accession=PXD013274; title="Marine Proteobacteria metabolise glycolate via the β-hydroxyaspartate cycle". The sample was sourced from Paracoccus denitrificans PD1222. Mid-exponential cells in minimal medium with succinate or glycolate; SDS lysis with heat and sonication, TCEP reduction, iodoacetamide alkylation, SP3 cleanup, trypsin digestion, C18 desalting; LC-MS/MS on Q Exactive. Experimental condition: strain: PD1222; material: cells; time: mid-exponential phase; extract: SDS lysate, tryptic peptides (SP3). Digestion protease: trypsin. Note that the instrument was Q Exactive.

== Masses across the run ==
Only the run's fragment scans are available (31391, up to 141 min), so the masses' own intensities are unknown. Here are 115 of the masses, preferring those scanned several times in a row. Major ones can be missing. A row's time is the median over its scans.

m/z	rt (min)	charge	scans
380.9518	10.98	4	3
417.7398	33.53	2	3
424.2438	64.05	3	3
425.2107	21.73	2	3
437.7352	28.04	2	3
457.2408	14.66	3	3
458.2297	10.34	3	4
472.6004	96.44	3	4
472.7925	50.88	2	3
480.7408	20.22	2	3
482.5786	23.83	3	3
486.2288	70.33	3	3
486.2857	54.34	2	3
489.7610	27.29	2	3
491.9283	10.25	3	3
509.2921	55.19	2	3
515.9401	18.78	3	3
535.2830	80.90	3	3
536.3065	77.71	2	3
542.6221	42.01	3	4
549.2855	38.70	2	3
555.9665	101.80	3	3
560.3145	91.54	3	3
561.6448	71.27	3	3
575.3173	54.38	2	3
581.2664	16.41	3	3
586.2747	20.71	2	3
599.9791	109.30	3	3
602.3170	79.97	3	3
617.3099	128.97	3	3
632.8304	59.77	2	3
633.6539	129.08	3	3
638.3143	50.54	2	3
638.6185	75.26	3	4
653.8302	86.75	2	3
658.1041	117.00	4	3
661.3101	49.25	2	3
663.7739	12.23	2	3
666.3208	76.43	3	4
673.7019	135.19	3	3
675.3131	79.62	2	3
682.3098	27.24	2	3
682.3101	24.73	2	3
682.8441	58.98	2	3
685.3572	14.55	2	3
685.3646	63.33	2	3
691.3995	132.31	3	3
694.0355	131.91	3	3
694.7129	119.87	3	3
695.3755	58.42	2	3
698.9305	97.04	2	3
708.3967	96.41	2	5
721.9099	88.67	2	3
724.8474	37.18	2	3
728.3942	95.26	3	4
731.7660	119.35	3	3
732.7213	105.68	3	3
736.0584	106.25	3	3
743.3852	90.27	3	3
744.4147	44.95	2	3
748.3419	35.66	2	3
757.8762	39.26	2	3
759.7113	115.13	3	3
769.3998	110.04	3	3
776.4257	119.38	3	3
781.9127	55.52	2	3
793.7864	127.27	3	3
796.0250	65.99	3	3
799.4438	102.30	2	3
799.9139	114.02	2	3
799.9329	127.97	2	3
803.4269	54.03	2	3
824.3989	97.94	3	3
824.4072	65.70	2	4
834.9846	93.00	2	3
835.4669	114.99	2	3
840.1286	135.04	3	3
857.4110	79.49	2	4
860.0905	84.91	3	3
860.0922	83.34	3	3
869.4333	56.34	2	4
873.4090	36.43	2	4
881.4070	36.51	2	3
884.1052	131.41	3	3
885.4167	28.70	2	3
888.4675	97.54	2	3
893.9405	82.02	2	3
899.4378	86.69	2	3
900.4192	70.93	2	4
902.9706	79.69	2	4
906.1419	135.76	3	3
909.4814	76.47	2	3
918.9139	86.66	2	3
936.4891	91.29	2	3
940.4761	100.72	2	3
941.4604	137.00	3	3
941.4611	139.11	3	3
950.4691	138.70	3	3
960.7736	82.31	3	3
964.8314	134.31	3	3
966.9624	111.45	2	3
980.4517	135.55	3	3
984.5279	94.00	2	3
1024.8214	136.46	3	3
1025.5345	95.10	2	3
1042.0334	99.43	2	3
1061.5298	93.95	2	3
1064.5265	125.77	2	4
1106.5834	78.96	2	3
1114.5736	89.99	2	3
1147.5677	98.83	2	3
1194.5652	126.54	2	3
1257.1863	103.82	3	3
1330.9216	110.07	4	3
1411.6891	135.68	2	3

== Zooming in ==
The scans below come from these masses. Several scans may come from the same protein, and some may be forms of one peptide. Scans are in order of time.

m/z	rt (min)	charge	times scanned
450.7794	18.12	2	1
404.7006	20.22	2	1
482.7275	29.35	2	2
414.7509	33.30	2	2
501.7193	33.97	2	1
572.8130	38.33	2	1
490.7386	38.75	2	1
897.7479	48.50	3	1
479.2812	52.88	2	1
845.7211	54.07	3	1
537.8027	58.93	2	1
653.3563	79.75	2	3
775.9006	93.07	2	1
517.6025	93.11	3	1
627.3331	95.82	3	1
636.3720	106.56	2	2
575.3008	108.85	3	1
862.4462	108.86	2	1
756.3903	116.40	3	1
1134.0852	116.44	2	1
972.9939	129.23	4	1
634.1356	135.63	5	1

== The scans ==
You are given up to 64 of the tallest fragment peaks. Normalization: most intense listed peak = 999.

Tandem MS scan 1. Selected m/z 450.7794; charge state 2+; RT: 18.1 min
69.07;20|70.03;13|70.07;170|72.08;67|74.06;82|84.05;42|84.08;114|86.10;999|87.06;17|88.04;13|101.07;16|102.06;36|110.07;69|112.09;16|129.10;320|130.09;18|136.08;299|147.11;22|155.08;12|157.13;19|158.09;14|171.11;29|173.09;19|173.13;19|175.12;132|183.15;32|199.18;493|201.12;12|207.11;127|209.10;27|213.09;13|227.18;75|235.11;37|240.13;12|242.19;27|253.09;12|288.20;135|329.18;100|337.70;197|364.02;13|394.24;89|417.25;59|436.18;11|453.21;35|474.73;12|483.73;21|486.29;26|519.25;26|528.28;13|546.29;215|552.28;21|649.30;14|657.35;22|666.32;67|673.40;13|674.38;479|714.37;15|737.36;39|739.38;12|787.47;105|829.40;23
Suggested sequence: IIKEELR, probability 99%
Annotated peaks: {"E-H2O immonium": 84.05, "K-NH3 immonium": 84.08, "L/I immonium": 86.10, "E immonium": 102.06, "R-NH3 immonium": 112.09, "y1-NH3+": 158.09, "y1+": 175.12, "a2+": 199.18, "b2+": 227.18, "int. IK": 242.19, "y2+": 288.20, "y5-NH3++": 329.18, "y5++": 337.70, "y6++": 394.24, "y3+": 417.25, "y4-H2O+": 528.28, "y4+": 546.29, "y5-NH3+": 657.35, "y5+": 674.38, "y6+": 787.47}

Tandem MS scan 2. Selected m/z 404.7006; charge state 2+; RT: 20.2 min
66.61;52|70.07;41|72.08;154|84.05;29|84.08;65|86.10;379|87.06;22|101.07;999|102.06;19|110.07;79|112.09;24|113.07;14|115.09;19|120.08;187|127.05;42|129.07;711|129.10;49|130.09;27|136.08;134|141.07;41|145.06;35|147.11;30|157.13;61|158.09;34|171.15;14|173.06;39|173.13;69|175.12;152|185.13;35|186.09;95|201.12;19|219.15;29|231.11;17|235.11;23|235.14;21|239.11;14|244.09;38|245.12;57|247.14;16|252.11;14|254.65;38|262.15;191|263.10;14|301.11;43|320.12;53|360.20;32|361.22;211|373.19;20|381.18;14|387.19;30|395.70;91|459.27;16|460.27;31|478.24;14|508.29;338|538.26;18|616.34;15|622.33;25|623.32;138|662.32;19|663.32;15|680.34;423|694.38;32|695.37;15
Suggested sequence: GAGDFVSR, probability 99%
Annotated peaks: {"V immonium": 72.08, "a2+": 101.07, "R-NH3 immonium": 112.09, "F immonium": 120.08, "b2+": 129.07, "int. GD-CO": 145.06, "a3+": 158.09, "int. GD": 173.06, "y1+": 175.12, "b3+": 186.09, "int. FV-CO": 219.15, "int. DF-CO": 235.11, "int. AGD": 244.09, "y2-NH3+": 245.12, "int. FV": 247.14, "y4++": 254.65, "y2+": 262.15, "int. DF": 263.10, "b4+": 301.11, "int. GDF": 320.12, "y3+": 361.22, "precursor-H2O++": 395.70, "y4+": 508.29, "y5+": 623.32, "y6-H2O+": 662.32, "y6+": 680.34}

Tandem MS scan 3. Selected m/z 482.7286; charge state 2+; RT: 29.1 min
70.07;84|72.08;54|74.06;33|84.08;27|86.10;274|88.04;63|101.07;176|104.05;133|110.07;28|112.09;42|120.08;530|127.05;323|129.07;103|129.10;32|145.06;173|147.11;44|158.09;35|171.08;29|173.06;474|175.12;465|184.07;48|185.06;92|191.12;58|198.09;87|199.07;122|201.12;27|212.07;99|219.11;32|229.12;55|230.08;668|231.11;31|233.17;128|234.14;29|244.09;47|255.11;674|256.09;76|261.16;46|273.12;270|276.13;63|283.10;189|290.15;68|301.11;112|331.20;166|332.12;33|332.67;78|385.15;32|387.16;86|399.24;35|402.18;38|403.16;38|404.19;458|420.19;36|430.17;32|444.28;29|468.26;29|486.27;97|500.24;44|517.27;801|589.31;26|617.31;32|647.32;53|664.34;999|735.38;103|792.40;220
Suggested sequence: GDGAFLNDR, probability 99%
Annotated peaks: {"L/I immonium": 86.10, "D immonium": 88.04, "int. GA-CO": 101.07, "R-NH3 immonium": 112.09, "F immonium": 120.08, "int. GA": 129.07, "a2+": 145.06, "y1-NH3+": 158.09, "b2+": 173.06, "y1+": 175.12, "int. AF-CO": 191.12, "b3-H2O+": 212.07, "int. AF": 219.11, "b3+": 230.08, "int. FL-CO": 233.17, "int. DGA": 244.09, "int. FL": 261.16, "y2-NH3+": 273.12, "int. GAF": 276.13, "b4-H2O+": 283.10, "y2+": 290.15, "b4+": 301.11, "y5++": 332.67, "y3-NH3+": 387.16, "y3+": 404.19, "b5-H2O+": 430.17, "y4+": 517.27, "y5-NH3+": 647.32, "y5+": 664.34, "y6+": 735.38, "y7+": 792.40}
Probable co-eluting peptide: RLESMGDTDIPSK, charge 3, m/z 483.57; its peaks: y1+ 147.11, y2+ 234.14, y3+ 331.20, b3+ 399.24, y4+ 444.28, b4+ 486.27, b5+ 617.31

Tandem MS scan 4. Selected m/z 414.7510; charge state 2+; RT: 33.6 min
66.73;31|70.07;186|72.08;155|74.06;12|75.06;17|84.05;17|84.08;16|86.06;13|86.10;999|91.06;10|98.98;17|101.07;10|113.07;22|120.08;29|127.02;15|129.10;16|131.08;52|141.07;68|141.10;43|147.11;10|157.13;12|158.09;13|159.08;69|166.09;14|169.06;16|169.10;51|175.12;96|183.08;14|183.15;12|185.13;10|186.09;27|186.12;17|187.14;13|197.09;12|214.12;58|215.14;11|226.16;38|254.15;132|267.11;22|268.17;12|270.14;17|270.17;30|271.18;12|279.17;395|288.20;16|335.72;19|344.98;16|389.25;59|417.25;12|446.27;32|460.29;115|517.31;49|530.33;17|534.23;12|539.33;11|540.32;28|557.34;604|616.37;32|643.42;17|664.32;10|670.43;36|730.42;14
Suggested sequence: GTLPATLR, probability 99%
Annotated peaks: {"P immonium": 70.07, "T immonium": 74.06, "L/I immonium": 86.10, "a2+": 131.08, "b2-H2O+": 141.07, "int. PA-CO": 141.10, "y1-NH3+": 158.09, "b2+": 159.08, "int. PA": 169.10, "y1+": 175.12, "int. TL-CO": 187.14, "int. TL": 215.14, "b3-H2O+": 254.15, "int. PAT": 270.14, "y5-H2O++": 270.17, "y2-NH3+": 271.18, "y5++": 279.17, "y2+": 288.20, "y6++": 335.72, "y3+": 389.25, "y4+": 460.29, "y5-H2O+": 539.33, "y5-NH3+": 540.32, "y5+": 557.34, "y6+": 670.43}

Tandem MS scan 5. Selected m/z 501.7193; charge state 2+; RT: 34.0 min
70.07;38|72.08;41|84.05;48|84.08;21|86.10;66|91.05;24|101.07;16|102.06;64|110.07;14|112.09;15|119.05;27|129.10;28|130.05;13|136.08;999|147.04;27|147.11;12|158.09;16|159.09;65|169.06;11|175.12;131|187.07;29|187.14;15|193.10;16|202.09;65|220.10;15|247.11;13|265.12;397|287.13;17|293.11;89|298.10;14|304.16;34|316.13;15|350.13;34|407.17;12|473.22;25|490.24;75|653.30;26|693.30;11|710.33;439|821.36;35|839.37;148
Suggested sequence: YEGYWER, probability 99%
Annotated peaks: {"E-H2O immonium": 84.05, "E immonium": 102.06, "R-NH3 immonium": 112.09, "Y immonium": 136.08, "y1-NH3+": 158.09, "W immonium": 159.09, "int. EG-H2O": 169.06, "y1+": 175.12, "int. EG": 187.07, "a2+": 265.12, "y2-NH3+": 287.13, "b2+": 293.11, "y2+": 304.16, "int. WE": 316.13, "b3+": 350.13, "int. GYW": 407.17, "y3-NH3+": 473.22, "y3+": 490.24, "y4+": 653.30, "y5-NH3+": 693.30, "y5+": 710.33, "y6-H2O+": 821.36, "y6+": 839.37}

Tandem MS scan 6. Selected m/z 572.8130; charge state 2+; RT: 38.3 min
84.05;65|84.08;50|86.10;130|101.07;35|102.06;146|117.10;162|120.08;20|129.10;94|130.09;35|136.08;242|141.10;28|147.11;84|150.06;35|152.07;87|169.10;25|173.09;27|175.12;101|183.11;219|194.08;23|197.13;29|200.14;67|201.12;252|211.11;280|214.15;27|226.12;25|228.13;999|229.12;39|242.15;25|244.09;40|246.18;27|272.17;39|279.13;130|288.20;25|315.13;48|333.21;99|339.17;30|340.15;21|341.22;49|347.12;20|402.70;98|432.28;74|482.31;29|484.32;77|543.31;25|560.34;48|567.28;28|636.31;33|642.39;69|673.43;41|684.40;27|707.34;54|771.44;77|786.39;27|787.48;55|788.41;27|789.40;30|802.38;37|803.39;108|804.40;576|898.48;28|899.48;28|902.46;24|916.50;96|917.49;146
Suggested sequence: EVENLQVSVK, probability 99%
Annotated peaks: {"E-H2O immonium": 84.05, "K-NH3 immonium": 84.08, "L/I immonium": 86.10, "Q immonium": 101.07, "a1+": 102.06, "y1-H2O+": 129.10, "y1-NH3+": 130.09, "y1+": 147.11, "a2+": 201.12, "b2-H2O+": 211.11, "b2+": 229.12, "y2+": 246.18, "y3+": 333.21, "b3-H2O+": 340.15, "int. LQV": 341.22, "y4+": 432.28, "y5-NH3+": 543.31, "y5+": 560.34, "b5-H2O+": 567.28, "y6+": 673.43, "y8-NH3+": 899.48, "y8+": 916.50}

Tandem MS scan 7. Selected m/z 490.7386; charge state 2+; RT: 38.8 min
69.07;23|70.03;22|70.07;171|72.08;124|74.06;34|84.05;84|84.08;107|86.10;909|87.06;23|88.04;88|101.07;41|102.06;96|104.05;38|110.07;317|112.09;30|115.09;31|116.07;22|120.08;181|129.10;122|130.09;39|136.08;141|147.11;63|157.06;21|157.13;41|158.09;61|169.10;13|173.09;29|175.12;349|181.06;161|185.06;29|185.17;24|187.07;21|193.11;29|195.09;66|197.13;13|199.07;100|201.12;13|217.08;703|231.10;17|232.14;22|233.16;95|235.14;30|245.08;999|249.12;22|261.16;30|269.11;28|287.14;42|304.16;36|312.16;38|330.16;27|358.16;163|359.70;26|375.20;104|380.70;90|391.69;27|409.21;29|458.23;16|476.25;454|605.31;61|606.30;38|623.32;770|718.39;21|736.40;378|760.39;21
Suggested sequence: DELFTAER, probability 99%
Annotated peaks: {"T immonium": 74.06, "E-H2O immonium": 84.05, "L/I immonium": 86.10, "a1+": 88.04, "E immonium": 102.06, "R-NH3 immonium": 112.09, "F immonium": 120.08, "y1-NH3+": 158.09, "int. TA": 173.09, "y1+": 175.12, "a2+": 217.08, "int. LF-CO": 233.16, "b2+": 245.08, "int. FT": 249.12, "int. LF": 261.16, "y2-NH3+": 287.14, "y2+": 304.16, "y5++": 312.16, "a3+": 330.16, "b3+": 358.16, "y6-H2O++": 359.70, "y3+": 375.20, "y4+": 476.25, "y5-H2O+": 605.31, "y5+": 623.32, "y6-H2O+": 718.39, "y6+": 736.40}

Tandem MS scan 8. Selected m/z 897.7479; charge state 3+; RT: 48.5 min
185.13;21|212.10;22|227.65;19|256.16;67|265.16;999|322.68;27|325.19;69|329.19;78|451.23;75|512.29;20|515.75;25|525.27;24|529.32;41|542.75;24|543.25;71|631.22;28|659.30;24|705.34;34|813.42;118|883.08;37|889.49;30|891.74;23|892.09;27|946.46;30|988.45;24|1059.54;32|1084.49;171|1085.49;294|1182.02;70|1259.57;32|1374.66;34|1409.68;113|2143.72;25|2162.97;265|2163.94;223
Suggested sequence: TARPNYGWIGEETGEEAGEDPTRR, probability 90%
Annotated peaks: {"int. PN": 212.10, "y4-H2O++": 256.16, "y4++": 265.16, "y5++": 322.68, "b3+": 329.19, "y8++": 451.23, "y4-NH3+": 512.29, "y9++": 515.75, "y4+": 529.32, "y12++": 659.30, "precursor-H2O+++": 891.74, "precursor-NH3+++": 892.09, "b8+": 946.46, "b9+": 1059.54, "y21++": 1182.02, "b12+": 1374.66}

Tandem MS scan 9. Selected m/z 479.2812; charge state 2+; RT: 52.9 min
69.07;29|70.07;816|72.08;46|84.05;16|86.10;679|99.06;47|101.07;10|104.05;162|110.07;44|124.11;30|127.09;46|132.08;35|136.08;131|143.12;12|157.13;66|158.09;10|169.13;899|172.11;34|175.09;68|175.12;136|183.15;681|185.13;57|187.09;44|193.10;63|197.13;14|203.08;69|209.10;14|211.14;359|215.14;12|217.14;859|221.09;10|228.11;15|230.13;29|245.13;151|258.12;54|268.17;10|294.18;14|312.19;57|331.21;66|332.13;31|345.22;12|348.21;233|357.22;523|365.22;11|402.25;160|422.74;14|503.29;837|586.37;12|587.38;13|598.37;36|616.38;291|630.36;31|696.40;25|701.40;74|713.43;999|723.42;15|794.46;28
Suggested sequence: LMPLTAGVR, probability 99%
Annotated peaks: {"P immonium": 70.07, "V immonium": 72.08, "L/I immonium": 86.10, "M immonium": 104.05, "y1-NH3+": 158.09, "y1+": 175.12, "int. PL-CO": 183.15, "int. LT-H2O": 197.13, "int. PL": 211.14, "int. LT": 215.14, "a2+": 217.14, "b2+": 245.13, "int. PLT-H2O": 294.18, "int. PLT": 312.19, "y3+": 331.21, "y7-H2O++": 348.21, "y7++": 357.22, "y4+": 402.25, "y8++": 422.74, "y5+": 503.29, "y6-H2O+": 598.37, "y6+": 616.38, "y7-NH3+": 696.40, "y7+": 713.43}

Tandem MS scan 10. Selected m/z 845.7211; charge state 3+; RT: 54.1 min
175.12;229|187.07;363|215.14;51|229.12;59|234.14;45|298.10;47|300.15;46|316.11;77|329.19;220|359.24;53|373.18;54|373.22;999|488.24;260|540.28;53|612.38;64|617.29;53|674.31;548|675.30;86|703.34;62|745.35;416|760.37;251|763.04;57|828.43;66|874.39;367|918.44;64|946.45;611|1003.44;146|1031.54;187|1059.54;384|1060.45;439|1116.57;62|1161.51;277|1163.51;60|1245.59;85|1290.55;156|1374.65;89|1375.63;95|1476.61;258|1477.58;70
Compared with scan 8, the neutral mass is about 156.08 Da lighter. Recurring here: that scan's b3+, b8+, b9+ and b12+.
Suggested sequence: TARPNYGWIGEETGEEAGEDPTR, probability 99%
Annotated peaks: {"y1+": 175.12, "int. GE": 187.07, "int. GEE-H2O": 298.10, "int. IGE": 300.15, "int. GEE": 316.11, "b3+": 329.19, "y7++": 373.18, "y3+": 373.22, "y4+": 488.24, "b5+": 540.28, "y5+": 617.29, "y6+": 674.31, "b6+": 703.34, "y7+": 745.35, "b7+": 760.37, "y8+": 874.39, "b8+": 946.45, "y9+": 1003.44, "a9+": 1031.54, "b9+": 1059.54, "y10+": 1060.45, "b10+": 1116.57, "y11+": 1161.51, "b11+": 1245.59, "y12+": 1290.55, "b12+": 1374.65, "y14+": 1476.61}

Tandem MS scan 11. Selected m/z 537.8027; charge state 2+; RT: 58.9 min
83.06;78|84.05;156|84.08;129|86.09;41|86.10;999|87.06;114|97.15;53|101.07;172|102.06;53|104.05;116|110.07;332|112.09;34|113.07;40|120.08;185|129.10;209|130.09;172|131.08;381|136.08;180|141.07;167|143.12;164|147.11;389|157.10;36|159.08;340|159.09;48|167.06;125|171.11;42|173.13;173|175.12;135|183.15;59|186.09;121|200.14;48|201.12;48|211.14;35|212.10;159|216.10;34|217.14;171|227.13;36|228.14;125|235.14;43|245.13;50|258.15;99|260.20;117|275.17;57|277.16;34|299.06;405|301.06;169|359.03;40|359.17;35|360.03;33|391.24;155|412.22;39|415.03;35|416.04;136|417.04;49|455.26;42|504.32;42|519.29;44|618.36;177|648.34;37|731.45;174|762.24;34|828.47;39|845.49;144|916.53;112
Suggested sequence: ASANLNIMIK, probability 99%
Annotated peaks: {"K-NH3 immonium": 84.08, "L/I immonium": 86.10, "N immonium": 87.06, "M immonium": 104.05, "y1-H2O+": 129.10, "y1-NH3+": 130.09, "a2+": 131.08, "b2-H2O+": 141.07, "y1+": 147.11, "b2+": 159.08, "int. AN": 186.09, "int. NL-CO": 200.14, "b3-H2O+": 212.10, "int. IM-CO": 217.14, "int. NL": 228.14, "int. IM": 245.13, "y2+": 260.20, "int. NIM": 359.17, "y3+": 391.24, "int. NLNI": 455.26, "y4+": 504.32, "y5+": 618.36, "y6+": 731.45, "y7-NH3+": 828.47, "y7+": 845.49, "y8+": 916.53}

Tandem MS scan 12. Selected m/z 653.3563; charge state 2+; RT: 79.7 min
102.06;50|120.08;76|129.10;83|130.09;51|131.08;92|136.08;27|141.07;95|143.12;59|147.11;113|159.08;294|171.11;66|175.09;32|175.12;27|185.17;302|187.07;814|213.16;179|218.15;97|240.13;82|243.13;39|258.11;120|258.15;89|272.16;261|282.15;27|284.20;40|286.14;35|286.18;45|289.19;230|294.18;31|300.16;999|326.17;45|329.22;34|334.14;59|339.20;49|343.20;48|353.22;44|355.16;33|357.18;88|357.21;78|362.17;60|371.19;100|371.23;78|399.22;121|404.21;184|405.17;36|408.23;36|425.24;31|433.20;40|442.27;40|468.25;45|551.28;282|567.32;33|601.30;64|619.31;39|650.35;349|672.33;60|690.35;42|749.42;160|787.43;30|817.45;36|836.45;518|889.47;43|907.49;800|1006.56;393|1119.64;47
Suggested sequence: GEIVASVVFDAAK, probability 99%
Annotated peaks: {"E immonium": 102.06, "F immonium": 120.08, "y1-H2O+": 129.10, "y1-NH3+": 130.09, "int. VA-CO": 143.12, "y1+": 147.11, "a2+": 159.08, "int. VA": 171.11, "int. IV-CO": 185.17, "b2+": 187.07, "int. IV": 213.16, "y2+": 218.15, "int. VAS-H2O": 240.13, "int. EI": 243.13, "int. DAA": 258.11, "int. VAS": 258.15, "a3+": 272.16, "b3-H2O+": 282.15, "int. IVA": 284.20, "int. SVV": 286.18, "y3+": 289.19, "b3+": 300.16, "int. FDA": 334.14, "int. VASV": 357.21, "int. VFD": 362.17, "a4+": 371.23, "b4+": 399.22, "y4+": 404.21, "y5+": 551.28, "y6+": 650.35, "y7+": 749.42, "y8+": 836.45, "y9-H2O+": 889.47, "y9+": 907.49, "y10+": 1006.56, "y11+": 1119.64}

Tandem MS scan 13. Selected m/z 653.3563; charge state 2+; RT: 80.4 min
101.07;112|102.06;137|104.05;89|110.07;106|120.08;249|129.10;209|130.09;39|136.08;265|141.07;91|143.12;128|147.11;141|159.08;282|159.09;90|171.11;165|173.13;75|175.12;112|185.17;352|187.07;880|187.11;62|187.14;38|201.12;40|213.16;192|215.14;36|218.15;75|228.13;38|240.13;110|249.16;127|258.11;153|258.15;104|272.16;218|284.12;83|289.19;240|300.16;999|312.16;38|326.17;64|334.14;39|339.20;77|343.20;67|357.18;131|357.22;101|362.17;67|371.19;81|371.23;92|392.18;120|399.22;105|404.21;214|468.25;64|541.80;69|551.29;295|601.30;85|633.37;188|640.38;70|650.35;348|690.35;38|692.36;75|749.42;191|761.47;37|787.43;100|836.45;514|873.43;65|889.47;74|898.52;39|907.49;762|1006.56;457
The same precursor as scan 12. Shared peaks include that scan's y3+, y4+, y5+, y6+, y7+, y8+, y9+ and y10+.
Suggested sequence: GEIVASVVFDAAK, probability 99%
Annotated peaks: {"E immonium": 102.06, "F immonium": 120.08, "y1-H2O+": 129.10, "y1-NH3+": 130.09, "int. VA-CO": 143.12, "y1+": 147.11, "a2+": 159.08, "int. VA": 171.11, "int. IV-CO": 185.17, "b2+": 187.07, "int. SV": 187.11, "y2-NH3+": 201.12, "int. IV": 213.16, "y2+": 218.15, "int. VAS-H2O": 240.13, "int. DAA": 258.11, "int. VAS": 258.15, "a3+": 272.16, "y3+": 289.19, "b3+": 300.16, "int. FDA": 334.14, "int. VASV": 357.22, "int. VFD": 362.17, "a4+": 371.23, "b4+": 399.22, "y4+": 404.21, "y5+": 551.29, "y6+": 650.35, "y7+": 749.42, "y8+": 836.45, "y9-H2O+": 889.47, "y9+": 907.49, "y10+": 1006.56}

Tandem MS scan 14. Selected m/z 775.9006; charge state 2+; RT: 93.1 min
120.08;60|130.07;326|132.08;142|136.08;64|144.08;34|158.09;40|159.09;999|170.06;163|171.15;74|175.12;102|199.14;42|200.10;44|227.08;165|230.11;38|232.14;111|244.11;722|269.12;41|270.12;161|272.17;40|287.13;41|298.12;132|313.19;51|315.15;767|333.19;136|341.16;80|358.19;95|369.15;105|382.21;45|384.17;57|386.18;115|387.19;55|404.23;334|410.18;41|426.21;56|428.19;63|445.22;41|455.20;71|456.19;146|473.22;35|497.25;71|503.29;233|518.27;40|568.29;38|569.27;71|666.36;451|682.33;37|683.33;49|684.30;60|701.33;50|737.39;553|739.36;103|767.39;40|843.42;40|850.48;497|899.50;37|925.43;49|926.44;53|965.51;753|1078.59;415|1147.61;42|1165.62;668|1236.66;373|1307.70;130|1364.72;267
Suggested sequence: WGAASLDLAYVATGR, probability 99%
Annotated peaks: {"Y immonium": 136.08, "y1-NH3+": 158.09, "W immonium": 159.09, "y1+": 175.12, "int. GAA": 200.10, "int. AAS": 230.11, "y2+": 232.14, "b2+": 244.11, "b3+": 315.15, "y3+": 333.19, "a4+": 358.19, "b4+": 386.18, "y4+": 404.23, "a5+": 445.22, "b5-H2O+": 455.20, "b5+": 473.22, "y5+": 503.29, "b6-H2O+": 568.29, "y6+": 666.36, "b7+": 701.33, "y7+": 737.39, "precursor-NH3++": 767.39, "y8+": 850.48, "y9+": 965.51, "y10+": 1078.59, "y11-H2O+": 1147.61, "y11+": 1165.62, "y12+": 1236.66, "y13+": 1307.70, "y14+": 1364.72}

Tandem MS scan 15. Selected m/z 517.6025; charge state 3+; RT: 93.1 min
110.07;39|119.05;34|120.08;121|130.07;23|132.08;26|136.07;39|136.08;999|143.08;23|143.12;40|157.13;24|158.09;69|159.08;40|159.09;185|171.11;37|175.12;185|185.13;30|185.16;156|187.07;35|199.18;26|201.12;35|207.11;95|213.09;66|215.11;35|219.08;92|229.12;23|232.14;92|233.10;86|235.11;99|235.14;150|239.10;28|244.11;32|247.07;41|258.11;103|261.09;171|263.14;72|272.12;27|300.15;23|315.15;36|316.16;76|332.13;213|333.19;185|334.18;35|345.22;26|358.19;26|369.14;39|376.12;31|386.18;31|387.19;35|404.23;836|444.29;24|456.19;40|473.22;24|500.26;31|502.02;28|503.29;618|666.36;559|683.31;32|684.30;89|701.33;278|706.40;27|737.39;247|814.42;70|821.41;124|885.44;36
The same neutral mass as scan 14, in a different charge state and at about the same time. Recurring here: that scan's b7+, y1+, y2+, y3+, y4+, y5+, y6+ and y7+.
Suggested sequence: WGAASLDLAYVATGR, probability 99%
Annotated peaks: {"Y immonium": 136.08, "int. AA": 143.08, "int. VA-CO": 143.12, "int. LA-CO": 157.13, "y1-NH3+": 158.09, "W immonium": 159.09, "int. VA": 171.11, "y1+": 175.12, "int. LA": 185.13, "int. SL": 201.12, "int. AY-CO": 207.11, "y2-NH3+": 215.11, "int. LD": 229.12, "y2+": 232.14, "int. AY": 235.11, "int. YV-CO": 235.14, "b2+": 244.11, "int. YV": 263.14, "int. DLA": 300.15, "b3+": 315.15, "y3+": 333.19, "b4+": 386.18, "y4-NH3+": 387.19, "y4+": 404.23, "b5+": 473.22, "y5+": 503.29, "y6+": 666.36, "b7-H2O+": 683.31, "b7+": 701.33, "y7+": 737.39, "b8+": 814.42, "b9+": 885.44}

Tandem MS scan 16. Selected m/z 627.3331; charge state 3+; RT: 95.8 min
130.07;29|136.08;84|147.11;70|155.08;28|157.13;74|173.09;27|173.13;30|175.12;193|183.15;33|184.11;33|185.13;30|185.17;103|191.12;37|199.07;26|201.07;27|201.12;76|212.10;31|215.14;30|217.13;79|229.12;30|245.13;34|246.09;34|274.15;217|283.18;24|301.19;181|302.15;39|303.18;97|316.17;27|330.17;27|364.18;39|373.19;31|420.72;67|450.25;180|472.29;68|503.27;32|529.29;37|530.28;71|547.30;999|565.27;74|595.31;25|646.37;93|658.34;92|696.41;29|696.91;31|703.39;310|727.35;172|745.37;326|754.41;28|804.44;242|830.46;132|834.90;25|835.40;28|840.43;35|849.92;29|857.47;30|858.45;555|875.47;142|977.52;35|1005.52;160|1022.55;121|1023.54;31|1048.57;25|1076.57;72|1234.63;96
Suggested sequence: RQMIESIFATGVPFAGR, probability 99%
Annotated peaks: {"int. AT-H2O": 155.08, "int. AT": 173.09, "int. SI-CO": 173.13, "y1+": 175.12, "int. SI": 201.12, "int. PF-CO": 217.13, "int. PF": 245.13, "y5++": 274.15, "y3+": 303.18, "int. PFA": 316.17, "int. IES": 330.17, "b6-H2O++": 364.18, "b6++": 373.19, "b7-H2O++": 420.72, "y4+": 450.25, "b8++": 503.27, "b4+": 529.29, "y5-NH3+": 530.28, "y5+": 547.30, "y6+": 646.37, "b5+": 658.34, "y7+": 703.39, "b6-H2O+": 727.35, "b6+": 745.37, "y8+": 804.44, "a7+": 830.46, "y9-H2O+": 857.47, "b7+": 858.45, "y9+": 875.47, "a8+": 977.52, "b8+": 1005.52, "y10+": 1022.55, "a9+": 1048.57, "b9+": 1076.57, "b11+": 1234.63}

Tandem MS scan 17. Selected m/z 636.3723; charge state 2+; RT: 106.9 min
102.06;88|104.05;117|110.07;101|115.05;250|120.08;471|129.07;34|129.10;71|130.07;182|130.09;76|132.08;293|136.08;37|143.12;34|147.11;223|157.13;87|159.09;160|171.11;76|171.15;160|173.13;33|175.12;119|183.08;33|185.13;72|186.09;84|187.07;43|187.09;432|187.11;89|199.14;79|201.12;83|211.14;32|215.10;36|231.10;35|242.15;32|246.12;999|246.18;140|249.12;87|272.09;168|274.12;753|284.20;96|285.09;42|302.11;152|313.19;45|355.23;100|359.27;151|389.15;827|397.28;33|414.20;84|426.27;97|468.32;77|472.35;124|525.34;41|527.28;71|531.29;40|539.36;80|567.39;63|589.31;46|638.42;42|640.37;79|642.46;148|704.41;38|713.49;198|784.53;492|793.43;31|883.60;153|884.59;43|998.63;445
Suggested sequence: SWDVAAGILLVK, probability 99%
Annotated peaks: {"int. AG": 129.07, "y1-H2O+": 129.10, "y1-NH3+": 130.09, "int. VA-CO": 143.12, "y1+": 147.11, "W immonium": 159.09, "int. VA": 171.11, "int. DV-CO": 187.11, "int. DV": 215.10, "int. VAA": 242.15, "a2+": 246.12, "y2+": 246.18, "b2+": 274.12, "int. GIL": 284.20, "int. WD": 302.11, "int. AAGI": 313.19, "int. AGIL": 355.23, "y3+": 359.27, "b3+": 389.15, "int. GILL": 397.28, "y4+": 472.35, "y6+": 642.46, "y7+": 713.49, "y8+": 784.53, "y9+": 883.60, "y10+": 998.63}

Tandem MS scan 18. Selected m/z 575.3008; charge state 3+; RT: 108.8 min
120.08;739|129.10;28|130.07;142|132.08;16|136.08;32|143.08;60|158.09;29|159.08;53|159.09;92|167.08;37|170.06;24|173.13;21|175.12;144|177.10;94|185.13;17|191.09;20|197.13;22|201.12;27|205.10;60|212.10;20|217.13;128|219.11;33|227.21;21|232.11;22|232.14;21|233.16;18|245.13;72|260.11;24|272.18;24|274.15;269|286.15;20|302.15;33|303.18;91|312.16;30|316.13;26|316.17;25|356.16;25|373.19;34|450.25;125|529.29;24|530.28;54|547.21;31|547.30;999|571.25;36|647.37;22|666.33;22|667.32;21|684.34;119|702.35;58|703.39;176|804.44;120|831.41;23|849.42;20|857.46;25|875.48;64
Against scan 16, this peptide measures about 156.10 Da lighter. Recurring here: that scan's y1+, y3+, y4+, y5+, y5++, y7+, y8+ and y9+. Moved by the same mass: scan 16's b4+ to 373.19 (b3+ here), b7+ to 702.35 (b6+ here), b8+ to 849.42 (b7+ here).
Suggested sequence: QMIESIFATGVPFAGR, probability 99%
Annotated peaks: {"F immonium": 120.08, "y1-NH3+": 158.09, "int. TG": 159.08, "int. SI-CO": 173.13, "y1+": 175.12, "int. VP": 197.13, "int. SI": 201.12, "int. PF-CO": 217.13, "int. FA": 219.11, "a2+": 232.11, "y2+": 232.14, "int. PF": 245.13, "b2+": 260.11, "y5++": 274.15, "y3-NH3+": 286.15, "y3+": 303.18, "int. PFA": 316.17, "b3-NH3+": 356.16, "b3+": 373.19, "y4+": 450.25, "y5-NH3+": 530.28, "y5+": 547.30, "b5-H2O+": 571.25, "b6-H2O+": 684.34, "b6+": 702.35, "y7+": 703.39, "y8+": 804.44, "b7-H2O+": 831.41, "b7+": 849.42, "y9-H2O+": 857.46, "y9+": 875.48}

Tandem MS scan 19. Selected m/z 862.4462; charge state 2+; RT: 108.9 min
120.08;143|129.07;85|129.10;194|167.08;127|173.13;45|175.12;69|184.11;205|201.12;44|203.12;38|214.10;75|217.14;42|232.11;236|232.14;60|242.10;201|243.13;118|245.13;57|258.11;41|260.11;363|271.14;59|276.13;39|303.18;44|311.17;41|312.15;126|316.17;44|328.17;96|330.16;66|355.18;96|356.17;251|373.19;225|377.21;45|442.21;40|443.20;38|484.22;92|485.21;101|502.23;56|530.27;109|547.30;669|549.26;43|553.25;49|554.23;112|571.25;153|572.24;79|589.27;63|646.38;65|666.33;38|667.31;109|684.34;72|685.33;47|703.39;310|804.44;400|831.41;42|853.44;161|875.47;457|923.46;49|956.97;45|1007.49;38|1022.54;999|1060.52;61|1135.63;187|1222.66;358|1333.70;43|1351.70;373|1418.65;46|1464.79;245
Same neutral mass as scan 18, in a different charge state and at about the same time. Shared peaks include that scan's b3+, y1+, y2+, y3+, y5+, y7+, y8+ and y9+.
Suggested sequence: QMIESIFATGVPFAGR, probability 99%
Annotated peaks: {"F immonium": 120.08, "int. AG": 129.07, "int. SI-CO": 173.13, "y1+": 175.12, "int. SI": 201.12, "int. MI-CO": 217.14, "a2+": 232.11, "y2+": 232.14, "b2-H2O+": 242.10, "int. IE": 243.13, "int. MI": 245.13, "b2+": 260.11, "int. FAG": 276.13, "y3+": 303.18, "int. IES-H2O": 312.15, "int. PFA": 316.17, "int. IES": 330.16, "b3-H2O+": 355.18, "b3-NH3+": 356.17, "b3+": 373.19, "b4-H2O+": 484.22, "b4-NH3+": 485.21, "b4+": 502.23, "y5-NH3+": 530.27, "y5+": 547.30, "b5-H2O+": 571.25, "b5-NH3+": 572.24, "b5+": 589.27, "b6-H2O+": 684.34, "b6-NH3+": 685.33, "y7+": 703.39, "y8+": 804.44, "b7-H2O+": 831.41, "precursor-H2O++": 853.44, "y9+": 875.47, "y10+": 1022.54, "b10-H2O+": 1060.52, "y11+": 1135.63, "y12+": 1222.66, "y13-H2O+": 1333.70, "y13+": 1351.70, "y14+": 1464.79}

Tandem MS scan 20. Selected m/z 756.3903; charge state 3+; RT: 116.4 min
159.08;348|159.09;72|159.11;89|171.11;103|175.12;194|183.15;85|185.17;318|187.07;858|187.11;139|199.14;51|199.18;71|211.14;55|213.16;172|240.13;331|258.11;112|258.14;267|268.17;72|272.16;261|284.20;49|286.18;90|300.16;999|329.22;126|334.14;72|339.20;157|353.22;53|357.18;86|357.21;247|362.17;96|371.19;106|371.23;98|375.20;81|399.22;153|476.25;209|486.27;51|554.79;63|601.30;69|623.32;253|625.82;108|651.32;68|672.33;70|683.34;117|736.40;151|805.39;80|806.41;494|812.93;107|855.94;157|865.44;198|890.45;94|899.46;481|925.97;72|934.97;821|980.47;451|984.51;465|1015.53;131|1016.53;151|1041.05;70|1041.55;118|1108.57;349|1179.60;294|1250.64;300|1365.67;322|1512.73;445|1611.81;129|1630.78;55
Against scan 12, this peptide measures about 961.45 Da heavier. Shared peaks include that scan's b2+, b3+ and b4+. Shifted by that mass: that scan's y1+ to 1108.57 (y9+ here), y2+ to 1179.60 (y10+ here), y3+ to 1250.64 (y11+ here), y4+ to 1365.67 (y12+ here), y5+ to 1512.73 (y13+ here).
Suggested sequence: GEIVASVVFDAAKDELFTAER, probability 99%
Annotated peaks: {"a2+": 159.08, "int. SV-CO": 159.11, "int. VA": 171.11, "y1+": 175.12, "int. IV-CO": 185.17, "b2+": 187.07, "int. SV": 187.11, "int. VV": 199.14, "int. IV": 213.16, "int. VAS-H2O": 240.13, "int. DAA": 258.11, "int. VAS": 258.14, "int. SVV-H2O": 268.17, "a3+": 272.16, "int. IVA": 284.20, "int. SVV": 286.18, "b3+": 300.16, "int. FDA": 334.14, "int. VASV": 357.21, "int. VFD": 362.17, "y3+": 375.20, "b4+": 399.22, "y4+": 476.25, "y9++": 554.79, "y5+": 623.32, "y11++": 625.82, "y12++": 683.34, "y6+": 736.40, "y14++": 806.41, "y15++": 855.94, "y7+": 865.44, "y16-H2O++": 890.45, "y16++": 899.46, "y17-H2O++": 925.97, "y17++": 934.97, "y8+": 980.47, "y18++": 984.51, "y19++": 1041.05, "y19++ iso1": 1041.55, "y9+": 1108.57, "y10+": 1179.60, "y11+": 1250.64, "y12+": 1365.67, "y13+": 1512.73, "y14+": 1611.81}

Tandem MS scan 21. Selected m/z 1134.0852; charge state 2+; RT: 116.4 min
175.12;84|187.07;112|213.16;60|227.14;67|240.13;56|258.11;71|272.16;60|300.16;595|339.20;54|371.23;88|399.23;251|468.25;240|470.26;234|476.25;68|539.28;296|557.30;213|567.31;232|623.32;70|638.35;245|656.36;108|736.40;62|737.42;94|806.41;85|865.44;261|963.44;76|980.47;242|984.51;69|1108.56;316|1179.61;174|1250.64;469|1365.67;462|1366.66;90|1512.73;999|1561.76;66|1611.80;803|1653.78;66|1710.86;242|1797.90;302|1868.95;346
The same neutral mass as scan 20, in a different charge state and at about the same time. Recurring here: scan 20's y9+, y10+, y11+, y12+, y13+, y14+, y14++ and y18++.
Suggested sequence: GEIVASVVFDAAKDELFTAER, probability 99%
Annotated peaks: {"y1+": 175.12, "b2+": 187.07, "int. IV": 213.16, "int. DAA": 258.11, "a3+": 272.16, "b3+": 300.16, "a4+": 371.23, "b4+": 399.23, "b5+": 470.26, "y4+": 476.25, "b6-H2O+": 539.28, "b6+": 557.30, "y5+": 623.32, "b7-H2O+": 638.35, "b7+": 656.36, "y6+": 736.40, "b8-H2O+": 737.42, "y14++": 806.41, "y7+": 865.44, "y8-NH3+": 963.44, "y8+": 980.47, "y18++": 984.51, "y9+": 1108.56, "y10+": 1179.61, "y11+": 1250.64, "y12+": 1365.67, "y13+": 1512.73, "y14+": 1611.80, "y15+": 1710.86, "y16+": 1797.90, "y17+": 1868.95}

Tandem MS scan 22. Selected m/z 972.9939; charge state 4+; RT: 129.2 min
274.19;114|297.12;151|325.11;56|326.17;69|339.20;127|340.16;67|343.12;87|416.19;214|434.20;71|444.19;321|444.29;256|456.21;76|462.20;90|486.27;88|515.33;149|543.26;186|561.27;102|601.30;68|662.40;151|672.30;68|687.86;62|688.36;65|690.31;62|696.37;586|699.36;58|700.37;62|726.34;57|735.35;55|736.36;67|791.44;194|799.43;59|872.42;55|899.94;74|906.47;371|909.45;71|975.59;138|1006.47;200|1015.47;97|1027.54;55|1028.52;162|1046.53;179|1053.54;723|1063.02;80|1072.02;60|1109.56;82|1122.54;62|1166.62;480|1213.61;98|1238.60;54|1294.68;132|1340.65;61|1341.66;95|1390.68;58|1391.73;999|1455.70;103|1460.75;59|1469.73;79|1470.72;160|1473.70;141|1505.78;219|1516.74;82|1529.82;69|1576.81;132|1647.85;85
Suggested sequence: EAGGFVESIRPDQSPVESGSIVAANPQLFDEFAGLVR, probability 99%
Annotated peaks: {"y2+": 274.19, "b4-H2O+": 297.12, "int. PVE": 326.17, "int. PQL": 339.20, "int. NPQ": 340.16, "a5+": 434.20, "b5-H2O+": 444.19, "y4+": 444.29, "b5+": 462.20, "int. PQLF": 486.27, "y5+": 515.33, "b6-H2O+": 543.26, "b6+": 561.27, "int. PQLFD": 601.30, "y6+": 662.40, "b7-H2O+": 672.30, "y12-NH3++": 687.86, "y12-NH3++ iso1": 688.36, "b7+": 690.31, "y12++": 696.37, "y7+": 791.44, "b9-H2O+": 872.42, "b17++": 899.94, "y8+": 906.47, "b20-H2O++": 1006.47, "b20++": 1015.47, "b10-H2O+": 1028.52, "b10+": 1046.53, "y9+": 1053.54, "b21-H2O++": 1063.02, "b21++": 1072.02, "y10+": 1166.62, "y11+": 1294.68, "y12+": 1391.73, "b14-H2O+": 1455.70, "b14+": 1473.70, "y13+": 1505.78, "y14+": 1576.81, "y15+": 1647.85}

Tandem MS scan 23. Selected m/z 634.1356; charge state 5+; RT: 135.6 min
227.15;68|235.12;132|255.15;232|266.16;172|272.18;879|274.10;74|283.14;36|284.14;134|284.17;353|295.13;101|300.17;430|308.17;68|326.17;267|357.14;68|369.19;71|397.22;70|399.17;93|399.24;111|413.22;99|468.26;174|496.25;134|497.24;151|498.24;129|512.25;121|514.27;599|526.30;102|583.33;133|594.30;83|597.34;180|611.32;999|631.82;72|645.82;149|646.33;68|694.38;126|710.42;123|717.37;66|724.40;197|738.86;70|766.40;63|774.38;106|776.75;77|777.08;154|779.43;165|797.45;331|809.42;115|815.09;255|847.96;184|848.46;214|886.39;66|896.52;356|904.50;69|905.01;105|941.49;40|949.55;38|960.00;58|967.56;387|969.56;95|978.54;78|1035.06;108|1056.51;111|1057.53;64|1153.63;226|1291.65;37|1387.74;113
Suggested sequence: WIVDPLDGTTNFLHGLPHWAVSIALEHK, probability 99%
Annotated peaks: {"int. PH": 235.12, "y2-H2O+": 266.16, "a2+": 272.18, "int. DGT": 274.10, "y2+": 284.17, "b2+": 300.17, "int. LHG": 308.17, "int. DPL": 326.17, "b3+": 399.24, "y3+": 413.22, "b4-H2O+": 496.25, "b4+": 514.27, "y4+": 526.30, "a5+": 583.33, "y5+": 597.34, "b5+": 611.32, "y12++": 694.38, "y6+": 710.42, "b6+": 724.40, "y21+++": 776.75, "y21+++ iso1": 777.08, "y14++": 779.43, "y7+": 797.45, "y22+++": 815.09, "y15++": 847.96, "y15++ iso1": 848.46, "y8+": 896.52, "y16++": 904.50, "y16++ iso1": 905.01, "y9-H2O+": 949.55, "y9+": 967.56, "y18++": 1035.06, "y10+": 1153.63, "y12+": 1387.74}

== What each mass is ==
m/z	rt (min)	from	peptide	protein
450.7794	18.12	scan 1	IIKEELR	Inositol-1-monophosphatase (A1AZX5)
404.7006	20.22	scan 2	GAGDFVSR	Inositol-1-monophosphatase (A1AZX5)
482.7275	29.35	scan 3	GDGAFLNDR	Inositol-1-monophosphatase (A1AZX5)
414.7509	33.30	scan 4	GTLPATLR	Inositol-1-monophosphatase (A1AZX5)
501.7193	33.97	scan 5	YEGYWER	Inositol-1-monophosphatase (A1AZX5)
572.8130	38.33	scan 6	EVENLQVSVK	Inositol-1-monophosphatase (A1AZX5)
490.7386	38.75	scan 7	DELFTAER	Inositol-1-monophosphatase (A1AZX5)
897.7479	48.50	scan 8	TARPNYGWIGEETGEEAGEDPTRR	Inositol-1-monophosphatase (A1AZX5)
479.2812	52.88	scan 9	LMPLTAGVR	Inositol-1-monophosphatase (A1AZX5)
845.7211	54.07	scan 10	TARPNYGWIGEETGEEAGEDPTR	Inositol-1-monophosphatase (A1AZX5)
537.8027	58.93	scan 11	ASANLNIMIK	Inositol-1-monophosphatase (A1AZX5)
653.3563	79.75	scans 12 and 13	GEIVASVVFDAAK	Inositol-1-monophosphatase (A1AZX5)
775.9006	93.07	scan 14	WGAASLDLAYVATGR	Inositol-1-monophosphatase (A1AZX5)
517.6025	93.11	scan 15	WGAASLDLAYVATGR	Inositol-1-monophosphatase (A1AZX5)
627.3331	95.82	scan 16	RQMIESIFATGVPFAGR	Inositol-1-monophosphatase (A1AZX5)
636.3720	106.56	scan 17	SWDVAAGILLVK	Inositol-1-monophosphatase (A1AZX5)
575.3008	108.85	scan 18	QMIESIFATGVPFAGR	Inositol-1-monophosphatase (A1AZX5)
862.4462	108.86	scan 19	QMIESIFATGVPFAGR	Inositol-1-monophosphatase (A1AZX5)
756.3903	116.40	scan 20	GEIVASVVFDAAKDELFTAER	Inositol-1-monophosphatase (A1AZX5)
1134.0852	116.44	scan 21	GEIVASVVFDAAKDELFTAER	Inositol-1-monophosphatase (A1AZX5)
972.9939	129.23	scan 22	EAGGFVESIRPDQSPVESGSIVAANPQLFDEFAGLVR	Inositol-1-monophosphatase (A1AZX5)
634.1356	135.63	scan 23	WIVDPLDGTTNFLHGLPHWAVSIALEHK	Inositol-1-monophosphatase (A1AZX5)

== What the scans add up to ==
- Scans 1, 2, 3, 4, 5, 6, 7, 8, 9, 10, 11, 12, 13, 14, 15, 16, 17, 18, 19, 20, 21, 22 and 23: 19 peptides of Inositol-1-monophosphatase (Pden_0707, A1AZX5). These scans cover residues 2-11, 26-43, 51-139, 147-171, 176-184, 186-207 and 211-259 of its 262 residues.